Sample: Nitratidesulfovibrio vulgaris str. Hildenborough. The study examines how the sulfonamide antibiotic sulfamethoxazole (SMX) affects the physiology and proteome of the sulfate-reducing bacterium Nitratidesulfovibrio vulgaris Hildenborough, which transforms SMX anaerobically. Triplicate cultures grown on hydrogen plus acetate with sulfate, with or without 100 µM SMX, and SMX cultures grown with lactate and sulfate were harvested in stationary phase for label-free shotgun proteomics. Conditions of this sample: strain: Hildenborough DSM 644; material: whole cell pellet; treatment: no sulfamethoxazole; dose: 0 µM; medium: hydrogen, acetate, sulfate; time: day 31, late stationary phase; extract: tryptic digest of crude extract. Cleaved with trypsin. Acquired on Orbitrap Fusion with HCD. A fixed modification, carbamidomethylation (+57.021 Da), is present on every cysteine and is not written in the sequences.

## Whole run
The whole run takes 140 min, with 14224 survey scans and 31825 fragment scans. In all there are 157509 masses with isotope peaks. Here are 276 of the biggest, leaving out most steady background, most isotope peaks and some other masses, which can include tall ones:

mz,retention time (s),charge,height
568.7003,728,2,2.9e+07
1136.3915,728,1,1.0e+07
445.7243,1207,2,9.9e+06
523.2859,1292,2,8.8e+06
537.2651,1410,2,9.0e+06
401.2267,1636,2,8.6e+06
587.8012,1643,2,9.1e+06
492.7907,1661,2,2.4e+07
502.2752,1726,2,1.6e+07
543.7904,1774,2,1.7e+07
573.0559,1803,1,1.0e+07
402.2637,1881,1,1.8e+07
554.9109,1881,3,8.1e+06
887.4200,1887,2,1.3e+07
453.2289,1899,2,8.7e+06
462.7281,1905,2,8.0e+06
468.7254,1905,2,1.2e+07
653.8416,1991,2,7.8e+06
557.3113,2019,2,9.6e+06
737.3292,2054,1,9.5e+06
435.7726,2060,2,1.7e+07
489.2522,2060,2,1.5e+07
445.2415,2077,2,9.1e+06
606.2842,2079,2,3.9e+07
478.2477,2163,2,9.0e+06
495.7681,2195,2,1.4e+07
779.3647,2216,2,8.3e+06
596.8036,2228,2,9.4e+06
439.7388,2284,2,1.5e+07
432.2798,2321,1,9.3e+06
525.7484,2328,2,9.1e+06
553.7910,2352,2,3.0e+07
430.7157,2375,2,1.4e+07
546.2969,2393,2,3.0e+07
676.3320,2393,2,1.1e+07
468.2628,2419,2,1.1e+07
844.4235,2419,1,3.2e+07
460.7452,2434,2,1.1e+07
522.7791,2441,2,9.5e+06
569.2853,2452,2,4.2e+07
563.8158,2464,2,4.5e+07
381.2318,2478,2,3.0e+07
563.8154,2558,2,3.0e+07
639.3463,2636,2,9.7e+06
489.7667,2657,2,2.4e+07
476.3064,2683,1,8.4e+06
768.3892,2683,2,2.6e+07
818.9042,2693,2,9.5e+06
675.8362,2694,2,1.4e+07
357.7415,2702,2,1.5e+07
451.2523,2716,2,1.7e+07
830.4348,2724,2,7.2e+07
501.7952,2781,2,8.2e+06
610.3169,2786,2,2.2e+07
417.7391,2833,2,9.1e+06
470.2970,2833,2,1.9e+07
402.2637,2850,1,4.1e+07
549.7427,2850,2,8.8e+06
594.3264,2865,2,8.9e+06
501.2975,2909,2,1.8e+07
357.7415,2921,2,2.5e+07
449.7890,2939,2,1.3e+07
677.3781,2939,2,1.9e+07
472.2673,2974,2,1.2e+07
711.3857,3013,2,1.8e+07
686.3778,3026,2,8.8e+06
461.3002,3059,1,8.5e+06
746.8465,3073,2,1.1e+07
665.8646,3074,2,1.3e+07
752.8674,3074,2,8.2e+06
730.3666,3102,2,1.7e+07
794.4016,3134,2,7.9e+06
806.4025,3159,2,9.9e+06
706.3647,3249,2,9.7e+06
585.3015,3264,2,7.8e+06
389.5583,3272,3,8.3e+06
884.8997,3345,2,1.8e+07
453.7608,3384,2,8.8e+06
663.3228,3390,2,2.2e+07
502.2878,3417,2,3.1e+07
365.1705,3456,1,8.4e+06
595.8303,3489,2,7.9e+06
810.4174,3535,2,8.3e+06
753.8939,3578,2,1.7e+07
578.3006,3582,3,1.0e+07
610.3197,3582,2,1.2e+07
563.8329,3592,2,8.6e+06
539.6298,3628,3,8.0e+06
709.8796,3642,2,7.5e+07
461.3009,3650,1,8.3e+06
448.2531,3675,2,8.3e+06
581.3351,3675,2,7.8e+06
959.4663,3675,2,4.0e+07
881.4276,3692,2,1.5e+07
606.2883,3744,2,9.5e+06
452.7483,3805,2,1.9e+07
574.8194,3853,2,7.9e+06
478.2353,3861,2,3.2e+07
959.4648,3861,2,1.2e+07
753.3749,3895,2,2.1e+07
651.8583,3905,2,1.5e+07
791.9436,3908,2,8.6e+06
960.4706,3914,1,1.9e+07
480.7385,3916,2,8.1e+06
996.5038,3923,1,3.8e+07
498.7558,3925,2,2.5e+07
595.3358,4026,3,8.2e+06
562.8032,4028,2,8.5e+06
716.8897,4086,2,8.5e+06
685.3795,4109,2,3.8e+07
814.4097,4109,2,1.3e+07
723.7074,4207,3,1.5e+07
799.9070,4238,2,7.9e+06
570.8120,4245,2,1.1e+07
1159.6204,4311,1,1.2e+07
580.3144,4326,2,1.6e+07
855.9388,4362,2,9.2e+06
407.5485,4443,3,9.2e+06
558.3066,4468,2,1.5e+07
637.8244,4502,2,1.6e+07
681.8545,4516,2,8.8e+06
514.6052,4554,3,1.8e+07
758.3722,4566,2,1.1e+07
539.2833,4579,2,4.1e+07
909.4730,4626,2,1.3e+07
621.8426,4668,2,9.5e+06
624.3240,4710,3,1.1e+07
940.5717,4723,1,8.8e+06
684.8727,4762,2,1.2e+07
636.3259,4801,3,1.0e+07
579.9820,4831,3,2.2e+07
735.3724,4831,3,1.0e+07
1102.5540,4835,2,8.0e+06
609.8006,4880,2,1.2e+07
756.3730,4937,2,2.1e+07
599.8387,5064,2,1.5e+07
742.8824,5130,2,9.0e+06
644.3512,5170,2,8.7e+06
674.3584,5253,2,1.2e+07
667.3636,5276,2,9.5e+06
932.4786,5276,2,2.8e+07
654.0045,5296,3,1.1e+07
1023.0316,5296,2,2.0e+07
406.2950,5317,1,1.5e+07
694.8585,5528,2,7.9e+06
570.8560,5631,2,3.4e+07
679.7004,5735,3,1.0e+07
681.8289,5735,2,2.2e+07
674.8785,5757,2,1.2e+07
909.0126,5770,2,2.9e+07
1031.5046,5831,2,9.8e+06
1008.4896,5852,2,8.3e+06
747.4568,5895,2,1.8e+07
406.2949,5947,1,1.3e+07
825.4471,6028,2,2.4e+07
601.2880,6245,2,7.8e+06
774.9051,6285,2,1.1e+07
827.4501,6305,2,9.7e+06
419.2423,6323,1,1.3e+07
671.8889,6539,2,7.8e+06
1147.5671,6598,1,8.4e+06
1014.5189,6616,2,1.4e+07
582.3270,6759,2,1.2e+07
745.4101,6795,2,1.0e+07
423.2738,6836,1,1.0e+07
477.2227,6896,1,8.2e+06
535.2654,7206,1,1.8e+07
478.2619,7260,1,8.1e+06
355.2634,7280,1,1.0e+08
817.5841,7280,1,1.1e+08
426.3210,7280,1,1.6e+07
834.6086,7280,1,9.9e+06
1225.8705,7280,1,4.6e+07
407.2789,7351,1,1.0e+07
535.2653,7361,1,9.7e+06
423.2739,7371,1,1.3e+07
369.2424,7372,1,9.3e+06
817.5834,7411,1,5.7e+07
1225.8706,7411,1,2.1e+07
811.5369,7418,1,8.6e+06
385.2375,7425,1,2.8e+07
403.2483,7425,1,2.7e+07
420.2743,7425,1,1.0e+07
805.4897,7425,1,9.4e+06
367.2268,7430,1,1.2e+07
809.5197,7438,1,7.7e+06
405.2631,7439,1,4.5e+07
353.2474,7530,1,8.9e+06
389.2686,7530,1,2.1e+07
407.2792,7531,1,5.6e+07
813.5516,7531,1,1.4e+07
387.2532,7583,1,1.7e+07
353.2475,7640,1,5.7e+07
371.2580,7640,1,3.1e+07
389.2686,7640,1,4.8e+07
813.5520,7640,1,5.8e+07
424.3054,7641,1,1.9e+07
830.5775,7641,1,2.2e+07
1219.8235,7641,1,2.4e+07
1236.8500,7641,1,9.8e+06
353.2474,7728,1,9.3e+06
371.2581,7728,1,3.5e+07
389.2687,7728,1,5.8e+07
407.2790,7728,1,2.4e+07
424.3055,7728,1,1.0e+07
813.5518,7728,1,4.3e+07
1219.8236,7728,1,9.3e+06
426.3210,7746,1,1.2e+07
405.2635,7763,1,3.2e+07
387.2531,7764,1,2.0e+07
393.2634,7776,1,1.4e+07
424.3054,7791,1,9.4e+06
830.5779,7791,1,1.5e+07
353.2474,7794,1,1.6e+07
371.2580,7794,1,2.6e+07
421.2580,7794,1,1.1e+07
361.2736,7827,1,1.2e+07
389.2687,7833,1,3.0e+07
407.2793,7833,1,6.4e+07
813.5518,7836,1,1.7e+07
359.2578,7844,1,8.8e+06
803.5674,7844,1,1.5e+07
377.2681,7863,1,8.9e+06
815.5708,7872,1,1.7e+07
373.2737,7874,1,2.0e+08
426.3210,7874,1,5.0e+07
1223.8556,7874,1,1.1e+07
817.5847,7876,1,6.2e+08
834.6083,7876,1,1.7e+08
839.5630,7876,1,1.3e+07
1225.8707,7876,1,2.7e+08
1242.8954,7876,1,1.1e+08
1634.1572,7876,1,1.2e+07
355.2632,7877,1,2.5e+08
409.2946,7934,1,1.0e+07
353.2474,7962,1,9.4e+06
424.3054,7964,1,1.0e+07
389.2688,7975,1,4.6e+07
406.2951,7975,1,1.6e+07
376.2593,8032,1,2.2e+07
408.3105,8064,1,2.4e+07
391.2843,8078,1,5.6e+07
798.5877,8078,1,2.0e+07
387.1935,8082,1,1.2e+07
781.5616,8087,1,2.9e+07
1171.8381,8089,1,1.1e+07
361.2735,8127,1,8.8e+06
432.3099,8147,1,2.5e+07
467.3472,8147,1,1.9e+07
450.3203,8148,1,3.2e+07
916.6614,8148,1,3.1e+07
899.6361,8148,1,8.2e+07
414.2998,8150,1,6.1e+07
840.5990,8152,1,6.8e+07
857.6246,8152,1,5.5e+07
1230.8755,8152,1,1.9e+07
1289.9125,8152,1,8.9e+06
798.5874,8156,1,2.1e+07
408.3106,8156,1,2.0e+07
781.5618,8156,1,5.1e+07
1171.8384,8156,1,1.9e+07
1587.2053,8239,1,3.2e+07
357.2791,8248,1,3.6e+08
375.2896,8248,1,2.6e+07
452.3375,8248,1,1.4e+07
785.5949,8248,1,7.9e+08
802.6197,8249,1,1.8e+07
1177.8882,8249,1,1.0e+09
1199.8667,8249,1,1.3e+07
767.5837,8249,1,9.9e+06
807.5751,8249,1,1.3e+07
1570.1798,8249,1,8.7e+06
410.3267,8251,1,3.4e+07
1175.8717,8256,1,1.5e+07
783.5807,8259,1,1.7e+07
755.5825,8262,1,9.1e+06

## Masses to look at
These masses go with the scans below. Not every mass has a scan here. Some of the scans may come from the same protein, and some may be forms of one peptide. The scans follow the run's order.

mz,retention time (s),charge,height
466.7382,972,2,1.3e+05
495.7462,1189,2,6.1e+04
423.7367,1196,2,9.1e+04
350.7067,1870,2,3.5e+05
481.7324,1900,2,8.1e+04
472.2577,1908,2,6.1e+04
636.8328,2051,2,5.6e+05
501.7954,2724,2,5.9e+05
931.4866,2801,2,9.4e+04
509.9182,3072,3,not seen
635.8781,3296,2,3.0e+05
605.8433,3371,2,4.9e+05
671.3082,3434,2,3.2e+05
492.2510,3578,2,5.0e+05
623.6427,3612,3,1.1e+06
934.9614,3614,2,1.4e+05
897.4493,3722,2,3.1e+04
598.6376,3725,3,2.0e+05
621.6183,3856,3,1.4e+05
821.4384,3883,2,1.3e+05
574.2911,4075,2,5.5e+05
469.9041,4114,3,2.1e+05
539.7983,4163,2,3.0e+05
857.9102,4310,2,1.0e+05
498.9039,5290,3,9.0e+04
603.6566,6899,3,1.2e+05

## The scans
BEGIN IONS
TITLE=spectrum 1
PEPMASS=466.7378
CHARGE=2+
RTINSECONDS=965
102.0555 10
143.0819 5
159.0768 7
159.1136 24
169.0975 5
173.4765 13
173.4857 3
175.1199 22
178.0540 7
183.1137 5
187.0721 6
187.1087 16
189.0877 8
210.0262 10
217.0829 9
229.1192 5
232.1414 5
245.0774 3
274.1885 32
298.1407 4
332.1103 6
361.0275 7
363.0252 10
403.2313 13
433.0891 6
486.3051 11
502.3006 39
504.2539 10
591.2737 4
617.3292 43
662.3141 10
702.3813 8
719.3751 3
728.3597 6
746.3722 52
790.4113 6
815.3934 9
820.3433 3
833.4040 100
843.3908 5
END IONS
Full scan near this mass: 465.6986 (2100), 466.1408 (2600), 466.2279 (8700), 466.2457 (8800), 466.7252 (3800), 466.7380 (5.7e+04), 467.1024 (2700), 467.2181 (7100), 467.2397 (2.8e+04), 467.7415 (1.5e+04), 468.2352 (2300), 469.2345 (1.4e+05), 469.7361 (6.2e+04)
Top hit: VSEDVEVR - almost certain, 99%
What each peak is: 175.1199 -> y1 | 274.1885 -> y2 | 403.2313 -> y3 | 502.3006 -> y4 | 617.3292 -> y5 | 746.3722 -> y6 | 833.4040 -> y7 | 187.1087 -> b2 | 728.3597 -> y6-H2O | 815.3934 -> y7-H2O | 169.0975 -> b2-H2O | 298.1407 -> b3-H2O | 159.1136 -> a2 | 189.0877 -> int SE-CO | 217.0829 -> int SE | 229.1192 -> int VE | 245.0774 -> int ED | 332.1103 -> int SED | 102.0555 -> immonium E

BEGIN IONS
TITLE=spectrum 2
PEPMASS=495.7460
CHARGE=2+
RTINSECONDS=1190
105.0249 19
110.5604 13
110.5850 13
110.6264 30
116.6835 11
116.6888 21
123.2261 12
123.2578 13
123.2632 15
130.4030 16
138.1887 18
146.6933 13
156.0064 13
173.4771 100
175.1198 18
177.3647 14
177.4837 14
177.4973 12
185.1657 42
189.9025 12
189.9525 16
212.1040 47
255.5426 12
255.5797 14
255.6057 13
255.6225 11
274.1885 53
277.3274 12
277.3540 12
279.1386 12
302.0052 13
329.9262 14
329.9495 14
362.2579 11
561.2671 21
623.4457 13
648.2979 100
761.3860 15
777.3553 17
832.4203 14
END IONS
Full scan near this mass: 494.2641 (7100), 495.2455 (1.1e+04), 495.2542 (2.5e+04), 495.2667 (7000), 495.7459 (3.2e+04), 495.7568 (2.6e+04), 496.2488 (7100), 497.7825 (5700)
Top hit: GTALSGDDVR - almost certain, 99%
What each peak is: 175.1198 -> y1 | 274.1885 -> y2 | 561.2671 -> y5 | 648.2979 -> y6 | 761.3860 -> y7 | 832.4203 -> y8 | 212.1040 -> b3-H2O

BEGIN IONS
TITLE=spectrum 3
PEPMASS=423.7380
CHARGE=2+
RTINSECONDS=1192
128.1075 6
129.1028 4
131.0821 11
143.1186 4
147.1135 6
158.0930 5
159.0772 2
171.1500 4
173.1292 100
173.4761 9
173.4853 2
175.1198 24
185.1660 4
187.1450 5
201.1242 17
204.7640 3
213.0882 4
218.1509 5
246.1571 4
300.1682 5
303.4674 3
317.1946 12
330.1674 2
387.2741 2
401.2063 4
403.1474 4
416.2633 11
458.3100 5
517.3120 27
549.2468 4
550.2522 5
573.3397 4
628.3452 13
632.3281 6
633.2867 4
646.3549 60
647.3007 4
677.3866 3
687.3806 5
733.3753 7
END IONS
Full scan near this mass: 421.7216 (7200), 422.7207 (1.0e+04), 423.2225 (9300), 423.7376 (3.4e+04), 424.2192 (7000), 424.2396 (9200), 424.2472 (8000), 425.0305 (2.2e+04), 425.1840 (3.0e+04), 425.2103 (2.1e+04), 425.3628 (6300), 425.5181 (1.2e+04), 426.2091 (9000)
Top hit: SIETVAAR - almost certain, 99%
What each peak is: 175.1198 -> y1 | 246.1571 -> y2 | 317.1946 -> y3 | 416.2633 -> y4 | 517.3120 -> y5 | 646.3549 -> y6 | 201.1242 -> b2 | 330.1674 -> b3 | 158.0930 -> y1-NH3 | 300.1682 -> y3-NH3 | 628.3452 -> y6-H2O | 173.1292 -> a2 | 401.2063 -> int ETVA
Likely interfering peptide: SANDALVR/2 at m/z 423.23, with 159.0772 -> b2 | 387.2741 -> y3 | 458.3100 -> y4 | 573.3397 -> y5 | 687.3806 -> y6

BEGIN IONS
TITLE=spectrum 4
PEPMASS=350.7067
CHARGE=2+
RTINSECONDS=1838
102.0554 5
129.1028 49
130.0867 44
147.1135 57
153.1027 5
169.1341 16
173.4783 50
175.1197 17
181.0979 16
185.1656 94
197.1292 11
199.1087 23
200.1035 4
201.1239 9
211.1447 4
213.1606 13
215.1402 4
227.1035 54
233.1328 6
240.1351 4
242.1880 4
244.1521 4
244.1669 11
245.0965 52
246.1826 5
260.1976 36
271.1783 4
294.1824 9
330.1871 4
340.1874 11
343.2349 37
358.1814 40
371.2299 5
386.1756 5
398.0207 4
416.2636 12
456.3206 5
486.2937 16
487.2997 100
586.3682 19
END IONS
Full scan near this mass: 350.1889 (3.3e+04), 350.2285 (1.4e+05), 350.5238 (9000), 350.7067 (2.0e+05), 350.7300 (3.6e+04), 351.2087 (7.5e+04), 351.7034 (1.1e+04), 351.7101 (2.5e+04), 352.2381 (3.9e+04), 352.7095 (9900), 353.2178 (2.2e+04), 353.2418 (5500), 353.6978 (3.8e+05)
Top hit: no confident match

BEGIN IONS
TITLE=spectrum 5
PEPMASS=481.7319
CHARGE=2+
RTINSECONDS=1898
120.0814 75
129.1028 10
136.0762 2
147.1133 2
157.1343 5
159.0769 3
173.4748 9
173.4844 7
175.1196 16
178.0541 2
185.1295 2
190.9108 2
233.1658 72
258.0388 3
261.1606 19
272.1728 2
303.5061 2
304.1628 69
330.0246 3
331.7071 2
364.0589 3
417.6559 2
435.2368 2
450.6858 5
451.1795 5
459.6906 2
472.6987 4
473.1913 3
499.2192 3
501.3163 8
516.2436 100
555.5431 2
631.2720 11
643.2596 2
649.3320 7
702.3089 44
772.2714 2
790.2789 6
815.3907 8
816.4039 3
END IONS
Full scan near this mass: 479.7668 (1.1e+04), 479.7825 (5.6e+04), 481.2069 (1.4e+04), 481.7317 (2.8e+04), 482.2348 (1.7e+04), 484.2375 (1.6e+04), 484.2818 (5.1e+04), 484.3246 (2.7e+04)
Top hit: FLADPDER - almost certain, 99%
What each peak is: 175.1196 -> y1 | 304.1628 -> y2 | 516.2436 -> y4 | 631.2720 -> y5 | 702.3089 -> y6 | 815.3907 -> y7 | 261.1606 -> b2 | 499.2192 -> y4-NH3 | 233.1658 -> a2 | 157.1343 -> int LA-CO | 185.1295 -> int LA | 120.0814 -> immonium F

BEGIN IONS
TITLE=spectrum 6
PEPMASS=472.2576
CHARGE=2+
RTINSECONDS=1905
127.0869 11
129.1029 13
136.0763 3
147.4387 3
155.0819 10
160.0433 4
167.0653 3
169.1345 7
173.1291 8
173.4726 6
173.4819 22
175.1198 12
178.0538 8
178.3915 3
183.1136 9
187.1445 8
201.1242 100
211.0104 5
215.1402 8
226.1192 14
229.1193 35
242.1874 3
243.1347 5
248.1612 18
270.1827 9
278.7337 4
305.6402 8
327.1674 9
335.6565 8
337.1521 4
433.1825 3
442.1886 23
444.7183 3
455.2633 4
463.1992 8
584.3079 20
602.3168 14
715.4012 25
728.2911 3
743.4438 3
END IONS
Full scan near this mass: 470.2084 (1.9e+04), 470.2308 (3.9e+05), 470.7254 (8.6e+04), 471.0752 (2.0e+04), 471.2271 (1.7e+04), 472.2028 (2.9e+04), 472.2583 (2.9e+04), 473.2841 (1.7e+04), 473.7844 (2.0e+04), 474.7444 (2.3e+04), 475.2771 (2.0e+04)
Top hit: DLLEPQTK - about even, 50%
What each peak is: 248.1612 -> y2 | 602.3168 -> y5 | 715.4012 -> y6 | 229.1193 -> b2 | 129.1029 -> y1-H2O | 455.2633 -> y4-H2O | 584.3079 -> y5-H2O | 201.1242 -> a2 | 215.1402 -> int LE-CO | 226.1192 -> int PQ | 243.1347 -> int LE | 327.1674 -> int PQT

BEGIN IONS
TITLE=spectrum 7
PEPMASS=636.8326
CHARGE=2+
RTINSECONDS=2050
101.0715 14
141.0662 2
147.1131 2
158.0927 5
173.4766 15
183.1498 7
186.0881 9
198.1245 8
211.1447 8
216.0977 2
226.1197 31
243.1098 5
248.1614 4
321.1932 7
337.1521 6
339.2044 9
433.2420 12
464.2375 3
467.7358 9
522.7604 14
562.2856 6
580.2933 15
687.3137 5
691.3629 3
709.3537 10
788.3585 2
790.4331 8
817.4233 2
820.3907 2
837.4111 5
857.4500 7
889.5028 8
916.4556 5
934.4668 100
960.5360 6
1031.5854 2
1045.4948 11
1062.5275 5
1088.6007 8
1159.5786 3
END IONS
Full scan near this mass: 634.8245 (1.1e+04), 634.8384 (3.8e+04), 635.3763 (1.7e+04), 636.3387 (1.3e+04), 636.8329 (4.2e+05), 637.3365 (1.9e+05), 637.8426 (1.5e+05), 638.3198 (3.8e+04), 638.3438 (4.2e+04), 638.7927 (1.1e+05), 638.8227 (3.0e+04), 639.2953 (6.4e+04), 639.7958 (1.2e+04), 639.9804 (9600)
Top hit: LPQPQFEGQTK - almost certain, 99%
What each peak is: 147.1131 -> y1 | 248.1614 -> y2 | 433.2420 -> y4 | 562.2856 -> y5 | 709.3537 -> y6 | 837.4111 -> y7 | 934.4668 -> y8 | 467.7358 -> y8++ | 1062.5275 -> y9 | 1159.5786 -> y10 | 580.2933 -> y10++ | 211.1447 -> b2 | 339.2044 -> b3 | 820.3907 -> y7-NH3 | 916.4556 -> y8-H2O | 1045.4948 -> y9-NH3 | 522.7604 -> y9-H2O++ | 321.1932 -> b3-H2O | 183.1498 -> a2 | 198.1245 -> int PQ-CO | 226.1197 -> int PQ | 687.3137 -> int PQFEGQ | 101.0715 -> immonium Q
Likely interfering peptide: NAGAAVVNISTEK/2 at m/z 637.34, with 186.0881 -> b2 | 243.1098 -> b3 | 464.2375 -> y4 | 691.3629 -> y6 | 790.4331 -> y7 | 889.5028 -> y8 | 960.5360 -> y9 | 1088.6007 -> y11

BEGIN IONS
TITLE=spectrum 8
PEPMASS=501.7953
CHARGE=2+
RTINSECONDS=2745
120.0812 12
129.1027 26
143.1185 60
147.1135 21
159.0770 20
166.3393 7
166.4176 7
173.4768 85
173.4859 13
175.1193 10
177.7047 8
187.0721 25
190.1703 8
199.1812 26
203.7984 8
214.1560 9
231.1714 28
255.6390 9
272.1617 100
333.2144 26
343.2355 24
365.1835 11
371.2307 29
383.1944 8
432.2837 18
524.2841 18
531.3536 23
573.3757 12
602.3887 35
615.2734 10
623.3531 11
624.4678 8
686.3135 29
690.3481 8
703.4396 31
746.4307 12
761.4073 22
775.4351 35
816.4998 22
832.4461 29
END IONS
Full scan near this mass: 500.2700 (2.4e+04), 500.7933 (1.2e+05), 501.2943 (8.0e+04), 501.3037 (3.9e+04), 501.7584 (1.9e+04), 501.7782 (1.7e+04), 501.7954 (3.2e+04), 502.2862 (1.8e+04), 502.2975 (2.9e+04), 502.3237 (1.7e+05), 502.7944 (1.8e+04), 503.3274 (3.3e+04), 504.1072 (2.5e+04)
Top hit: EGLTAVVSVK - almost certain, 99%
What each peak is: 147.1135 -> y1 | 333.2144 -> y3 | 432.2837 -> y4 | 531.3536 -> y5 | 602.3887 -> y6 | 703.4396 -> y7 | 187.0721 -> b2 | 129.1027 -> y1-H2O | 383.1944 -> b4-H2O | 159.0770 -> a2 | 272.1617 -> a3 | 371.2307 -> int TAVV

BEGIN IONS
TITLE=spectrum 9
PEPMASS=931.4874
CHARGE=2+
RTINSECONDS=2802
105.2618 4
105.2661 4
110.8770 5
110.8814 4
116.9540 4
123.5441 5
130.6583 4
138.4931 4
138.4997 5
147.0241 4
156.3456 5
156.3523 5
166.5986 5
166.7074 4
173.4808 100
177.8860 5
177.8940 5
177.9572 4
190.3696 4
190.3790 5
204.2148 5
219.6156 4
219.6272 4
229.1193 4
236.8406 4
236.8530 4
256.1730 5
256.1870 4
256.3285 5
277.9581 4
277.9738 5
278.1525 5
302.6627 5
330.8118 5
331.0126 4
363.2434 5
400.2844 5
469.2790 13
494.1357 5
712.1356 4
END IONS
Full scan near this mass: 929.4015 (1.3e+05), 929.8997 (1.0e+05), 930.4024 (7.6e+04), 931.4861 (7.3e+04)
Top hit: EVLVPQQGDDAGALPPAGK - about even, 50%
What each peak is: 469.2790 -> y5 | 229.1193 -> b2

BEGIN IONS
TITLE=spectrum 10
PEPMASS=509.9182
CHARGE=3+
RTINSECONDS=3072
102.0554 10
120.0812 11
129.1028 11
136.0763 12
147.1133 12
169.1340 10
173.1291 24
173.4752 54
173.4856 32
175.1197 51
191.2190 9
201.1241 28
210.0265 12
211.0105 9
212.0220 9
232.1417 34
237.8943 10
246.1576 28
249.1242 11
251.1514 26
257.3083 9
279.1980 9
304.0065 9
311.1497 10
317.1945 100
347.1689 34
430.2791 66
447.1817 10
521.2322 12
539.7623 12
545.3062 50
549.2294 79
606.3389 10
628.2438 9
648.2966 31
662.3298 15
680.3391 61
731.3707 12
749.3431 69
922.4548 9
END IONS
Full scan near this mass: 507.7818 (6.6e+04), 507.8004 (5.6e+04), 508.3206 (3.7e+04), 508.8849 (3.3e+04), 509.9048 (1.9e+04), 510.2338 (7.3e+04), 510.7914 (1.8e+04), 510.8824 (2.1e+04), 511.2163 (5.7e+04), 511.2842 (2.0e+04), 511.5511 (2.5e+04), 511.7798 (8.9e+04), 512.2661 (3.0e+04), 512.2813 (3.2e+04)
Top hit: LHLDNSVTVSDN[+0.9840]GR - almost certain, 99%
What each peak is: 175.1197 -> y1 | 232.1417 -> y2 | 347.1689 -> y3 | 549.2294 -> y5 | 648.2966 -> y6 | 749.3431 -> y7 | 251.1514 -> b2 | 680.3391 -> b6 | 662.3298 -> b6-H2O

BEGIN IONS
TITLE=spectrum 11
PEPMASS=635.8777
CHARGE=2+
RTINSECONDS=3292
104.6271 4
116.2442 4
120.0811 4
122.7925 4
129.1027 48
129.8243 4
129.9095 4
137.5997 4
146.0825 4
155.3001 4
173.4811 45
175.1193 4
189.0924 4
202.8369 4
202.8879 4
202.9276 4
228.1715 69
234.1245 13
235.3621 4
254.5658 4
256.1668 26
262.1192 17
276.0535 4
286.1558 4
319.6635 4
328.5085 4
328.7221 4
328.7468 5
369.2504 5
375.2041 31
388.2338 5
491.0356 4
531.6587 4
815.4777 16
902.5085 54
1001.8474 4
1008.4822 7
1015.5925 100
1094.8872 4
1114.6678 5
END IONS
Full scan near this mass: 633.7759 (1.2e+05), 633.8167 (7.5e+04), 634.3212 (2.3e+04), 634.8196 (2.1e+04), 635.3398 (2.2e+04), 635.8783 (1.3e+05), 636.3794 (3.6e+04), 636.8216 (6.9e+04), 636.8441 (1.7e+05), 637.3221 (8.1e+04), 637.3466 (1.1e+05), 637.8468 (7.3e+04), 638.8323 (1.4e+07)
Top hit: RSLVILDEIGR - less likely, 25%
What each peak is: 175.1193 -> y1 | 815.4777 -> y7 | 1114.6678 -> y10

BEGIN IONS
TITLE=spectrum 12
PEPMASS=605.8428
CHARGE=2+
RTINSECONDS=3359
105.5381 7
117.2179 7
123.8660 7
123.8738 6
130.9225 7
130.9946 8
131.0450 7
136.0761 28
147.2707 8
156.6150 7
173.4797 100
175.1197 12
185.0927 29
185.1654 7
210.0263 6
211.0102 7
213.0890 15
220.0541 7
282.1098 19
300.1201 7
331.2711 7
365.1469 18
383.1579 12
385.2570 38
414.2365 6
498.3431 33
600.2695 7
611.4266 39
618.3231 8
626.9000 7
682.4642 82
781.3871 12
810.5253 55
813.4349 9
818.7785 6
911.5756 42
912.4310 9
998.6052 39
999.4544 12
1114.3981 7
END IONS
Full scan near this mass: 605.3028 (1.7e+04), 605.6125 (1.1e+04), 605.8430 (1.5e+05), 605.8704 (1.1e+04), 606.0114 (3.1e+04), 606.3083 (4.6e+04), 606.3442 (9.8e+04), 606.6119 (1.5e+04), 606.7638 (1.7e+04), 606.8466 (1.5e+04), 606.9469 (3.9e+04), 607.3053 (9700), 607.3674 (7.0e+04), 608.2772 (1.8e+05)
Top hit: DPSTQAILPLR - almost certain, 99%
What each peak is: 175.1197 -> y1 | 385.2570 -> y3 | 498.3431 -> y4 | 611.4266 -> y5 | 682.4642 -> y6 | 810.5253 -> y7 | 911.5756 -> y8 | 998.6052 -> y9 | 213.0890 -> b2 | 300.1201 -> b3 | 600.2695 -> b6 | 282.1098 -> b3-H2O | 383.1579 -> b4-H2O | 185.0927 -> a2 | 414.2365 -> int TQAI

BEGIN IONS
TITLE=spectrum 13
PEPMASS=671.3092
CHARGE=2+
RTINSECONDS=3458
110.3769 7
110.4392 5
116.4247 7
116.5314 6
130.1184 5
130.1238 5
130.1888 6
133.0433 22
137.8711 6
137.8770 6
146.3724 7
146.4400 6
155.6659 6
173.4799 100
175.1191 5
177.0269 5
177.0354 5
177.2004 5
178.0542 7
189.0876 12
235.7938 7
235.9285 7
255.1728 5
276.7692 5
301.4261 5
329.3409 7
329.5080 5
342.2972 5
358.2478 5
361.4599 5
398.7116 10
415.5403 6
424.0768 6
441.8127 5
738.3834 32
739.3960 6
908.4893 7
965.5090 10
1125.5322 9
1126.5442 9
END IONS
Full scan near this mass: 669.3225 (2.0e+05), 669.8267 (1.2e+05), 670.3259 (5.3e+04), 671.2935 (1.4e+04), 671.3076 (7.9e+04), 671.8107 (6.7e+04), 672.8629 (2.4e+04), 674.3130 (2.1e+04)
Top hit: SECGGLSFTLDR - highly likely, 90%
What each peak is: 175.1191 -> y1 | 738.3834 -> y6 | 908.4893 -> y8 | 965.5090 -> y9 | 1125.5322 -> y10 | 189.0876 -> a2 | 133.0433 -> immonium C(cam) | 1126.5442 -> y10 M+1

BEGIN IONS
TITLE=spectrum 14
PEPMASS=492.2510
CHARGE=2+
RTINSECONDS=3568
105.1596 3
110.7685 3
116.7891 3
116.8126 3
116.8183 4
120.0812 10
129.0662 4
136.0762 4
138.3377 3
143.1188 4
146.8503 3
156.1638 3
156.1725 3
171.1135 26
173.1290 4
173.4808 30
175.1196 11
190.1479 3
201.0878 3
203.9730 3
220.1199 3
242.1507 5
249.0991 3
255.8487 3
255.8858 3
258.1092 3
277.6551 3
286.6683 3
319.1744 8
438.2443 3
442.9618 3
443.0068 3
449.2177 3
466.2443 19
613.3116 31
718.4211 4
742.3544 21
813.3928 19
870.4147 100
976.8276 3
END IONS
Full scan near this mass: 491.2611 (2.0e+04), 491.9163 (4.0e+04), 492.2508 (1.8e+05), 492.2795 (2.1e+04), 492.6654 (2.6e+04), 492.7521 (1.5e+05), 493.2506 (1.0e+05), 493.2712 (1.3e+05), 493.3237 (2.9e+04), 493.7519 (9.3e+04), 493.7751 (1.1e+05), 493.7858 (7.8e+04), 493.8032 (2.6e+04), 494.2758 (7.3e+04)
Top hit: IGAEFFGSR - almost certain, 99%
What each peak is: 175.1196 -> y1 | 319.1744 -> y3 | 466.2443 -> y4 | 613.3116 -> y5 | 742.3544 -> y6 | 813.3928 -> y7 | 870.4147 -> y8 | 171.1135 -> b2 | 242.1507 -> b3 | 449.2177 -> y4-NH3 | 143.1188 -> a2 | 129.0662 -> int GA | 201.0878 -> int AE | 258.1092 -> int GAE | 120.0812 -> immonium F

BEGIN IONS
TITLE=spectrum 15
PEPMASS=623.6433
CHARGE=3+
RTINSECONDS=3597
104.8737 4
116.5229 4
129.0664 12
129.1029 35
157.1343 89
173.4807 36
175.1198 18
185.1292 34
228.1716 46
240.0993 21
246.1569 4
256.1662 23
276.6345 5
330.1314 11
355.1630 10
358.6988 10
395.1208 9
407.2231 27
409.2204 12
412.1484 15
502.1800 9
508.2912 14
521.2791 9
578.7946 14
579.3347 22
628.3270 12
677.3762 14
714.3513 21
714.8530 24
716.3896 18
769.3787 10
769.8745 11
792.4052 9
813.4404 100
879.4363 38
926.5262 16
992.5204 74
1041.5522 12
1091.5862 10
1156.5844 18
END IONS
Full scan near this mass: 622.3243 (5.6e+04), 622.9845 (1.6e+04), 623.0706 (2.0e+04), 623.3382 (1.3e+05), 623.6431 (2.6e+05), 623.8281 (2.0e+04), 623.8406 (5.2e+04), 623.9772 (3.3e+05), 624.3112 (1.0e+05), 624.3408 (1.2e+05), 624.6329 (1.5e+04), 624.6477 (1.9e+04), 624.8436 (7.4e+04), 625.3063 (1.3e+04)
Top hit: AIEQGDVDDLPHAVYAR - almost certain, 99%
What each peak is: 175.1198 -> y1 | 246.1569 -> y2 | 409.2204 -> y3 | 508.2912 -> y4 | 579.3347 -> y5 | 716.3896 -> y6 | 358.6988 -> y6++ | 813.4404 -> y7 | 407.2231 -> y7++ | 926.5262 -> y8 | 1041.5522 -> y9 | 521.2791 -> y9++ | 1156.5844 -> y10 | 578.7946 -> y10++ | 628.3270 -> y11++ | 714.3513 -> y13++ | 185.1292 -> b2 | 769.3787 -> y14-H2O++ | 769.8745 -> y14-NH3++ | 157.1343 -> a2 | 330.1314 -> int DVD | 714.8530 -> y13++ M+1

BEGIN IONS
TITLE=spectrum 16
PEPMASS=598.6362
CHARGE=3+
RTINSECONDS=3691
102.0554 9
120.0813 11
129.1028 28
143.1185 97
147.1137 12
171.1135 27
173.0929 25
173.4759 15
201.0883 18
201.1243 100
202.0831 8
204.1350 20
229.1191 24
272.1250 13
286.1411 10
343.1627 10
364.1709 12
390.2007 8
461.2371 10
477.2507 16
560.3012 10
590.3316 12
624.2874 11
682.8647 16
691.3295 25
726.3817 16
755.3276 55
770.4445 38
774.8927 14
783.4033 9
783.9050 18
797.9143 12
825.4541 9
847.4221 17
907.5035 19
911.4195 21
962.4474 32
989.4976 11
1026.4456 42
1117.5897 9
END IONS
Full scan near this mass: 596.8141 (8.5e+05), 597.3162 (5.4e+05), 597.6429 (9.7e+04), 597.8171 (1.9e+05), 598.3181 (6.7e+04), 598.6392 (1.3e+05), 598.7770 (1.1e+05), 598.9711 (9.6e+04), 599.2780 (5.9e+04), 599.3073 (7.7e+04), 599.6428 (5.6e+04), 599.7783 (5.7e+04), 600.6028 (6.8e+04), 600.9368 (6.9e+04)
Top hit: DLNSGETGIHPIVAGEGK - highly likely, 90%
What each peak is: 147.1137 -> y1 | 204.1350 -> y2 | 390.2007 -> y4 | 461.2371 -> y5 | 560.3012 -> y6 | 770.4445 -> y8 | 907.5035 -> y9 | 682.8647 -> y14++ | 726.3817 -> y15++ | 783.4033 -> y16++ | 229.1191 -> b2 | 343.1627 -> b3 | 129.1028 -> y1-H2O | 774.8927 -> y16-NH3++ | 201.1243 -> a2 | 102.0554 -> immonium E
Likely interfering peptide: GIDGVMM[+15.9949]LGCK/2 at m/z 598.78, with 171.1135 -> b2 | 286.1411 -> b3 | 477.2507 -> y4 | 624.2874 -> y5 | 755.3276 -> y6 | 911.4195 -> y8 | 1026.4456 -> y9

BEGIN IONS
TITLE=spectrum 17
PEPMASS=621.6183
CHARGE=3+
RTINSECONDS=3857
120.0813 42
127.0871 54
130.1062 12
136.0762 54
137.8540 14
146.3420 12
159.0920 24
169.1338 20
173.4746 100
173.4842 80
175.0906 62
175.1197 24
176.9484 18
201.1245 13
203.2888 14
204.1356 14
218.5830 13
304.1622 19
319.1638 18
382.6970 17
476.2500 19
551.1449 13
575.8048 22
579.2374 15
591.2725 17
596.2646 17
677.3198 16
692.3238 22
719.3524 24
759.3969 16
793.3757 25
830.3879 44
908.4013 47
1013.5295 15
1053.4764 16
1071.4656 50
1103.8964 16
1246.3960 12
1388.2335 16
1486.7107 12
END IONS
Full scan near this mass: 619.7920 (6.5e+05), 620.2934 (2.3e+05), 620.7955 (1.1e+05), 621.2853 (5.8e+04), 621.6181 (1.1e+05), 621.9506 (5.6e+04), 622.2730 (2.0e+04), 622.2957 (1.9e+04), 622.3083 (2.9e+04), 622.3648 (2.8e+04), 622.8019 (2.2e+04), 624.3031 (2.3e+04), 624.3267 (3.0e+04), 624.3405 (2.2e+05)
Top hit: QGHLCPVYDTTDSVDR - almost certain, 99%
What each peak is: 175.1197 -> y1 | 476.2500 -> y4 | 591.2725 -> y5 | 692.3238 -> y6 | 793.3757 -> y7 | 908.4013 -> y8 | 1071.4656 -> y9 | 596.2646 -> b5 | 830.3879 -> y14-H2O++ | 579.2374 -> b5-NH3 | 677.3198 -> int PVYDTT | 136.0762 -> immonium Y

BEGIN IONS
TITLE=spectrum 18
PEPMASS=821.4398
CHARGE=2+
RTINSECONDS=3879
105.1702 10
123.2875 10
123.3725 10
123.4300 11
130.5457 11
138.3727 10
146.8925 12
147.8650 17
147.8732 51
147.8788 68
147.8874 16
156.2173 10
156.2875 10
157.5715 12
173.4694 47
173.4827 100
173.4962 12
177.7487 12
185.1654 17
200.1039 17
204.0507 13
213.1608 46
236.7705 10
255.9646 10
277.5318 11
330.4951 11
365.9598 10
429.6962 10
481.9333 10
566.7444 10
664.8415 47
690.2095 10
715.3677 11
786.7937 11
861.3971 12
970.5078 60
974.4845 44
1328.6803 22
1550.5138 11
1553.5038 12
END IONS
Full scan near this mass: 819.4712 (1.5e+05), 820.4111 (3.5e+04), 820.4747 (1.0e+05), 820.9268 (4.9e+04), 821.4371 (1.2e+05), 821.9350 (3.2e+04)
Top hit: VLTPGTVIDDANLDAK - more likely than not, 80%
What each peak is: 861.3971 -> y8 | 974.4845 -> y9 | 1328.6803 -> y13 | 664.8415 -> y13++ | 715.3677 -> y14++ | 213.1608 -> b2 | 185.1654 -> a2

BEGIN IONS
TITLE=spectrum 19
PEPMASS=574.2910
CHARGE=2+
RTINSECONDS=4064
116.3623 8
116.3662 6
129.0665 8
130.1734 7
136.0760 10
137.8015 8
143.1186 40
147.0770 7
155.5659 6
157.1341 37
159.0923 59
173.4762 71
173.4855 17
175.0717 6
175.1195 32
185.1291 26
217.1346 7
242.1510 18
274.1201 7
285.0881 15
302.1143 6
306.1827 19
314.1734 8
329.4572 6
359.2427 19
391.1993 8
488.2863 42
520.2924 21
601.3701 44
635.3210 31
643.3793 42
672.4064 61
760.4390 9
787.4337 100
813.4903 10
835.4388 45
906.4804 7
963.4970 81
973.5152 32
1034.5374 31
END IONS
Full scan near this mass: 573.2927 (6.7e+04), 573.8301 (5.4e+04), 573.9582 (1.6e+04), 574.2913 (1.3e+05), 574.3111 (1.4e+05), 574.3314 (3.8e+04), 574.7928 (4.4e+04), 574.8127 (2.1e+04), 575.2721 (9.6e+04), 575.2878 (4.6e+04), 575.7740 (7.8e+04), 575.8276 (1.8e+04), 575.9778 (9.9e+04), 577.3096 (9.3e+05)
Top hit: SSWDALEAIR - almost certain, 99%
What each peak is: 175.1195 -> y1 | 359.2427 -> y3 | 488.2863 -> y4 | 601.3701 -> y5 | 672.4064 -> y6 | 787.4337 -> y7 | 973.5152 -> y8 | 175.0717 -> b2 | 147.0770 -> a2 | 314.1734 -> int ALE | 159.0923 -> immonium W
Likely interfering peptide: LAGASLDTLMR/2 at m/z 574.31, with 185.1291 -> b2 | 242.1510 -> b3 | 520.2924 -> y4 | 635.3210 -> y5 | 835.4388 -> y7 | 906.4804 -> y8 | 963.4970 -> y9 | 1034.5374 -> y10

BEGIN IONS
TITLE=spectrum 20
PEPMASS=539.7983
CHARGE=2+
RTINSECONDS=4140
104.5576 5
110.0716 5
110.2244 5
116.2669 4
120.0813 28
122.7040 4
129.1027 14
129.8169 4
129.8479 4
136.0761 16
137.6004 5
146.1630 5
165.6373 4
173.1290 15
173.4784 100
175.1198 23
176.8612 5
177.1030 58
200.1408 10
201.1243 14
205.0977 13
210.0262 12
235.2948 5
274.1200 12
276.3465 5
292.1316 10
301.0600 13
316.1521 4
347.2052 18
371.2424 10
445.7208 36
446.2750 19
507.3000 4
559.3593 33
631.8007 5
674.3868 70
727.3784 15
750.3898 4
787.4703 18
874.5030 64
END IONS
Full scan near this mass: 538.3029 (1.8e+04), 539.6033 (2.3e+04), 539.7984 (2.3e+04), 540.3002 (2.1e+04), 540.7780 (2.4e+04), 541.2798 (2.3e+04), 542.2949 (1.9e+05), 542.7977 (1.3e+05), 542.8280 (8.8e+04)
Top hit: GFSLDLVATR - almost certain, 99%
What each peak is: 175.1198 -> y1 | 347.2052 -> y3 | 446.2750 -> y4 | 559.3593 -> y5 | 674.3868 -> y6 | 787.4703 -> y7 | 874.5030 -> y8 | 205.0977 -> b2 | 292.1316 -> b3 | 274.1200 -> b3-H2O | 177.1030 -> a2 | 173.1290 -> int SL-CO | 201.1243 -> int SL | 316.1521 -> int SLD | 120.0813 -> immonium F

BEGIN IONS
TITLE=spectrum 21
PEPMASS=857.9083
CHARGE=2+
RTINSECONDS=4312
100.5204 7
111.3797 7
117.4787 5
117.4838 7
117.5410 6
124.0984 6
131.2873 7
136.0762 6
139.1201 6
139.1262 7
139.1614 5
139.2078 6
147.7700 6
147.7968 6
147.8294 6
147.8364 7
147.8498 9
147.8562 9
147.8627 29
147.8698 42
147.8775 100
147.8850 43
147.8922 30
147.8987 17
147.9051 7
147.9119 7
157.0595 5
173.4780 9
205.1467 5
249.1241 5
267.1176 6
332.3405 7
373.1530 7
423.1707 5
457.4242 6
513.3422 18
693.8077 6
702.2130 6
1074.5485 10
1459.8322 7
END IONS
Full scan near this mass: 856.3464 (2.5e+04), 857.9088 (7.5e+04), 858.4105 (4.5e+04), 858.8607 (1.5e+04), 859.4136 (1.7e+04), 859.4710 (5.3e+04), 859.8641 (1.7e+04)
Top hit: YMQAFGAINESNELK - about even, 55%
What each peak is: 1074.5485 -> y10 | 423.1707 -> b3 | 267.1176 -> a2 | 136.0762 -> immonium Y

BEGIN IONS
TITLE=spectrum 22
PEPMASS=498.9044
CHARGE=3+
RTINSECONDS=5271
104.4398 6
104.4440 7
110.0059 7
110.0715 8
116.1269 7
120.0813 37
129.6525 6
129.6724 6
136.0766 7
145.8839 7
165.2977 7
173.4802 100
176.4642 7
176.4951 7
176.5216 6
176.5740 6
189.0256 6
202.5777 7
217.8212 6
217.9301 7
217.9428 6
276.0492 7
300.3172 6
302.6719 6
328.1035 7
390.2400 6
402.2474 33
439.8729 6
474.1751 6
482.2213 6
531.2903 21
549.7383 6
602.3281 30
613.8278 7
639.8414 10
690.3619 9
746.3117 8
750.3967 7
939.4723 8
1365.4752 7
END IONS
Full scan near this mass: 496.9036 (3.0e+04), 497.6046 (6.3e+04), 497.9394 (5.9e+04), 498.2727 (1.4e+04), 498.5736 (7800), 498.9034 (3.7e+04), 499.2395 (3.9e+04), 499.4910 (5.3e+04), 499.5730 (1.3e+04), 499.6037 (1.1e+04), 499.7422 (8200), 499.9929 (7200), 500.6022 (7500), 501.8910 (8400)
Top hit: SGESHTFFAEGGIR - highly likely, 90%
What each peak is: 402.2474 -> y4 | 531.2903 -> y5 | 602.3281 -> y6 | 746.3117 -> b7 | 110.0715 -> immonium H | 120.0813 -> immonium F

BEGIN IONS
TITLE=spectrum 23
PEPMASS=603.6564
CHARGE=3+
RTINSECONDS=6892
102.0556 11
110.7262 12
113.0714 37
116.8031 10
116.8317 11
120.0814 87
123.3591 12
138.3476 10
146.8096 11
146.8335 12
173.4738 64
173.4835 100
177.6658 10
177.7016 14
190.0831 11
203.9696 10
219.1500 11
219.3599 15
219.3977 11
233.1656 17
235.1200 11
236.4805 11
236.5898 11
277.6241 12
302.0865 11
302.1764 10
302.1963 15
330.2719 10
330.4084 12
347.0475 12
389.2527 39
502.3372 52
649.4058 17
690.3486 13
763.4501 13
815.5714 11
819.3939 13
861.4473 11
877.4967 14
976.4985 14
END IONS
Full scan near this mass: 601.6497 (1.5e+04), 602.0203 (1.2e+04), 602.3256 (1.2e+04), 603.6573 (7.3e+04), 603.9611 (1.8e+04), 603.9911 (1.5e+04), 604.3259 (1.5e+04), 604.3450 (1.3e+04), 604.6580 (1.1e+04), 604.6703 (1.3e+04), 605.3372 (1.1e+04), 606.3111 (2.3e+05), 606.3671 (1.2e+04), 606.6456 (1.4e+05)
Top hit: FIKDDAELNNFLLTR - almost certain, 99%
What each peak is: 502.3372 -> y4 | 649.4058 -> y5 | 763.4501 -> y6 | 877.4967 -> y7 | 389.2527 -> b3 | 690.3486 -> b6 | 819.3939 -> b7 | 233.1656 -> a2 | 102.0556 -> immonium E | 120.0814 -> immonium F

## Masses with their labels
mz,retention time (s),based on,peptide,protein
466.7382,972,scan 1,VSEDVEVR,gyrB
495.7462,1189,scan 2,GTALSGDDVR,gyrB
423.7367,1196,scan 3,SIETVAAR,gyrB
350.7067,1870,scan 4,not assigned,-
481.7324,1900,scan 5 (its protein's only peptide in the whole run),FLADPDER,CgeB family protein (Q72C19) (rests on one peptide)
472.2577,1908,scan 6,DLLEPQTK (uncertain),"HD/PDEase domain-containing protein (Q727L7), if the peptide is right"
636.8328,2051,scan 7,LPQPQFEGQTK,gyrB
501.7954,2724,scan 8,EGLTAVVSVK,gyrB
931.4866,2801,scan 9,EVLVPQQGDDAGALPPAGK (uncertain),"Cytoskeleton protein RodZ-like C-terminal domain-containing protein (Q72AU0), if the peptide is right"
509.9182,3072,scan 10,LHLDNSVTVSDN[+0.9840]GR,gyrB
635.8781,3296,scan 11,RSLVILDEIGR (only a guess),"mutS, if the peptide is right"
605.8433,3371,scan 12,DPSTQAILPLR,gyrB
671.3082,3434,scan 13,SECGGLSFTLDR,gyrB
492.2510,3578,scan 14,IGAEFFGSR,gyrB
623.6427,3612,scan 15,AIEQGDVDDLPHAVYAR,Cytoskeleton protein RodZ-like C-terminal domain-containing protein (Q72AU0)
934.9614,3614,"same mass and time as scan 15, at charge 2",AIEQGDVDDLPHAVYAR,Cytoskeleton protein RodZ-like C-terminal domain-containing protein (Q72AU0)
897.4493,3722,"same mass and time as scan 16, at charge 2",DLNSGETGIHPIVAGEGK,gyrB
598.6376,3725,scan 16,DLNSGETGIHPIVAGEGK,gyrB
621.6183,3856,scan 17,QGHLCPVYDTTDSVDR,HD/PDEase domain-containing protein (Q727L7)
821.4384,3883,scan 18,VLTPGTVIDDANLDAK (uncertain),"mutS, if the peptide is right"
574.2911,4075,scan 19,SSWDALEAIR,gyrB
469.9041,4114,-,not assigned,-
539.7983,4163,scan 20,GFSLDLVATR,Cytoskeleton protein RodZ-like C-terminal domain-containing protein (Q72AU0)
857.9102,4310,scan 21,YMQAFGAINESNELK (uncertain),"HD/PDEase domain-containing protein (Q727L7), if the peptide is right"
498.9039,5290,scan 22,SGESHTFFAEGGIR,gyrB
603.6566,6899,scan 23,FIKDDAELNNFLLTR,gyrB

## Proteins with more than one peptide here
- Scans 1, 2, 3, 7, 8, 10, 12, 13, 14, 16, 19, 22 and 23: 13 peptides of DNA gyrase subunit B (gyrB, Q72G57). These scans cover residues 66-79, 212-225, 230-247, 310-340, 440-450, 548-570, 588-595, 670-678 and 682-703 of its 798 residues.
- Scans 15 and 20: 2 peptides of Cytoskeleton protein RodZ-like C-terminal domain-containing protein (DVU_1900, Q72AU0). These scans cover residues 18-27 and 37-53 of its 313 residues. Scan 9 may belong here too.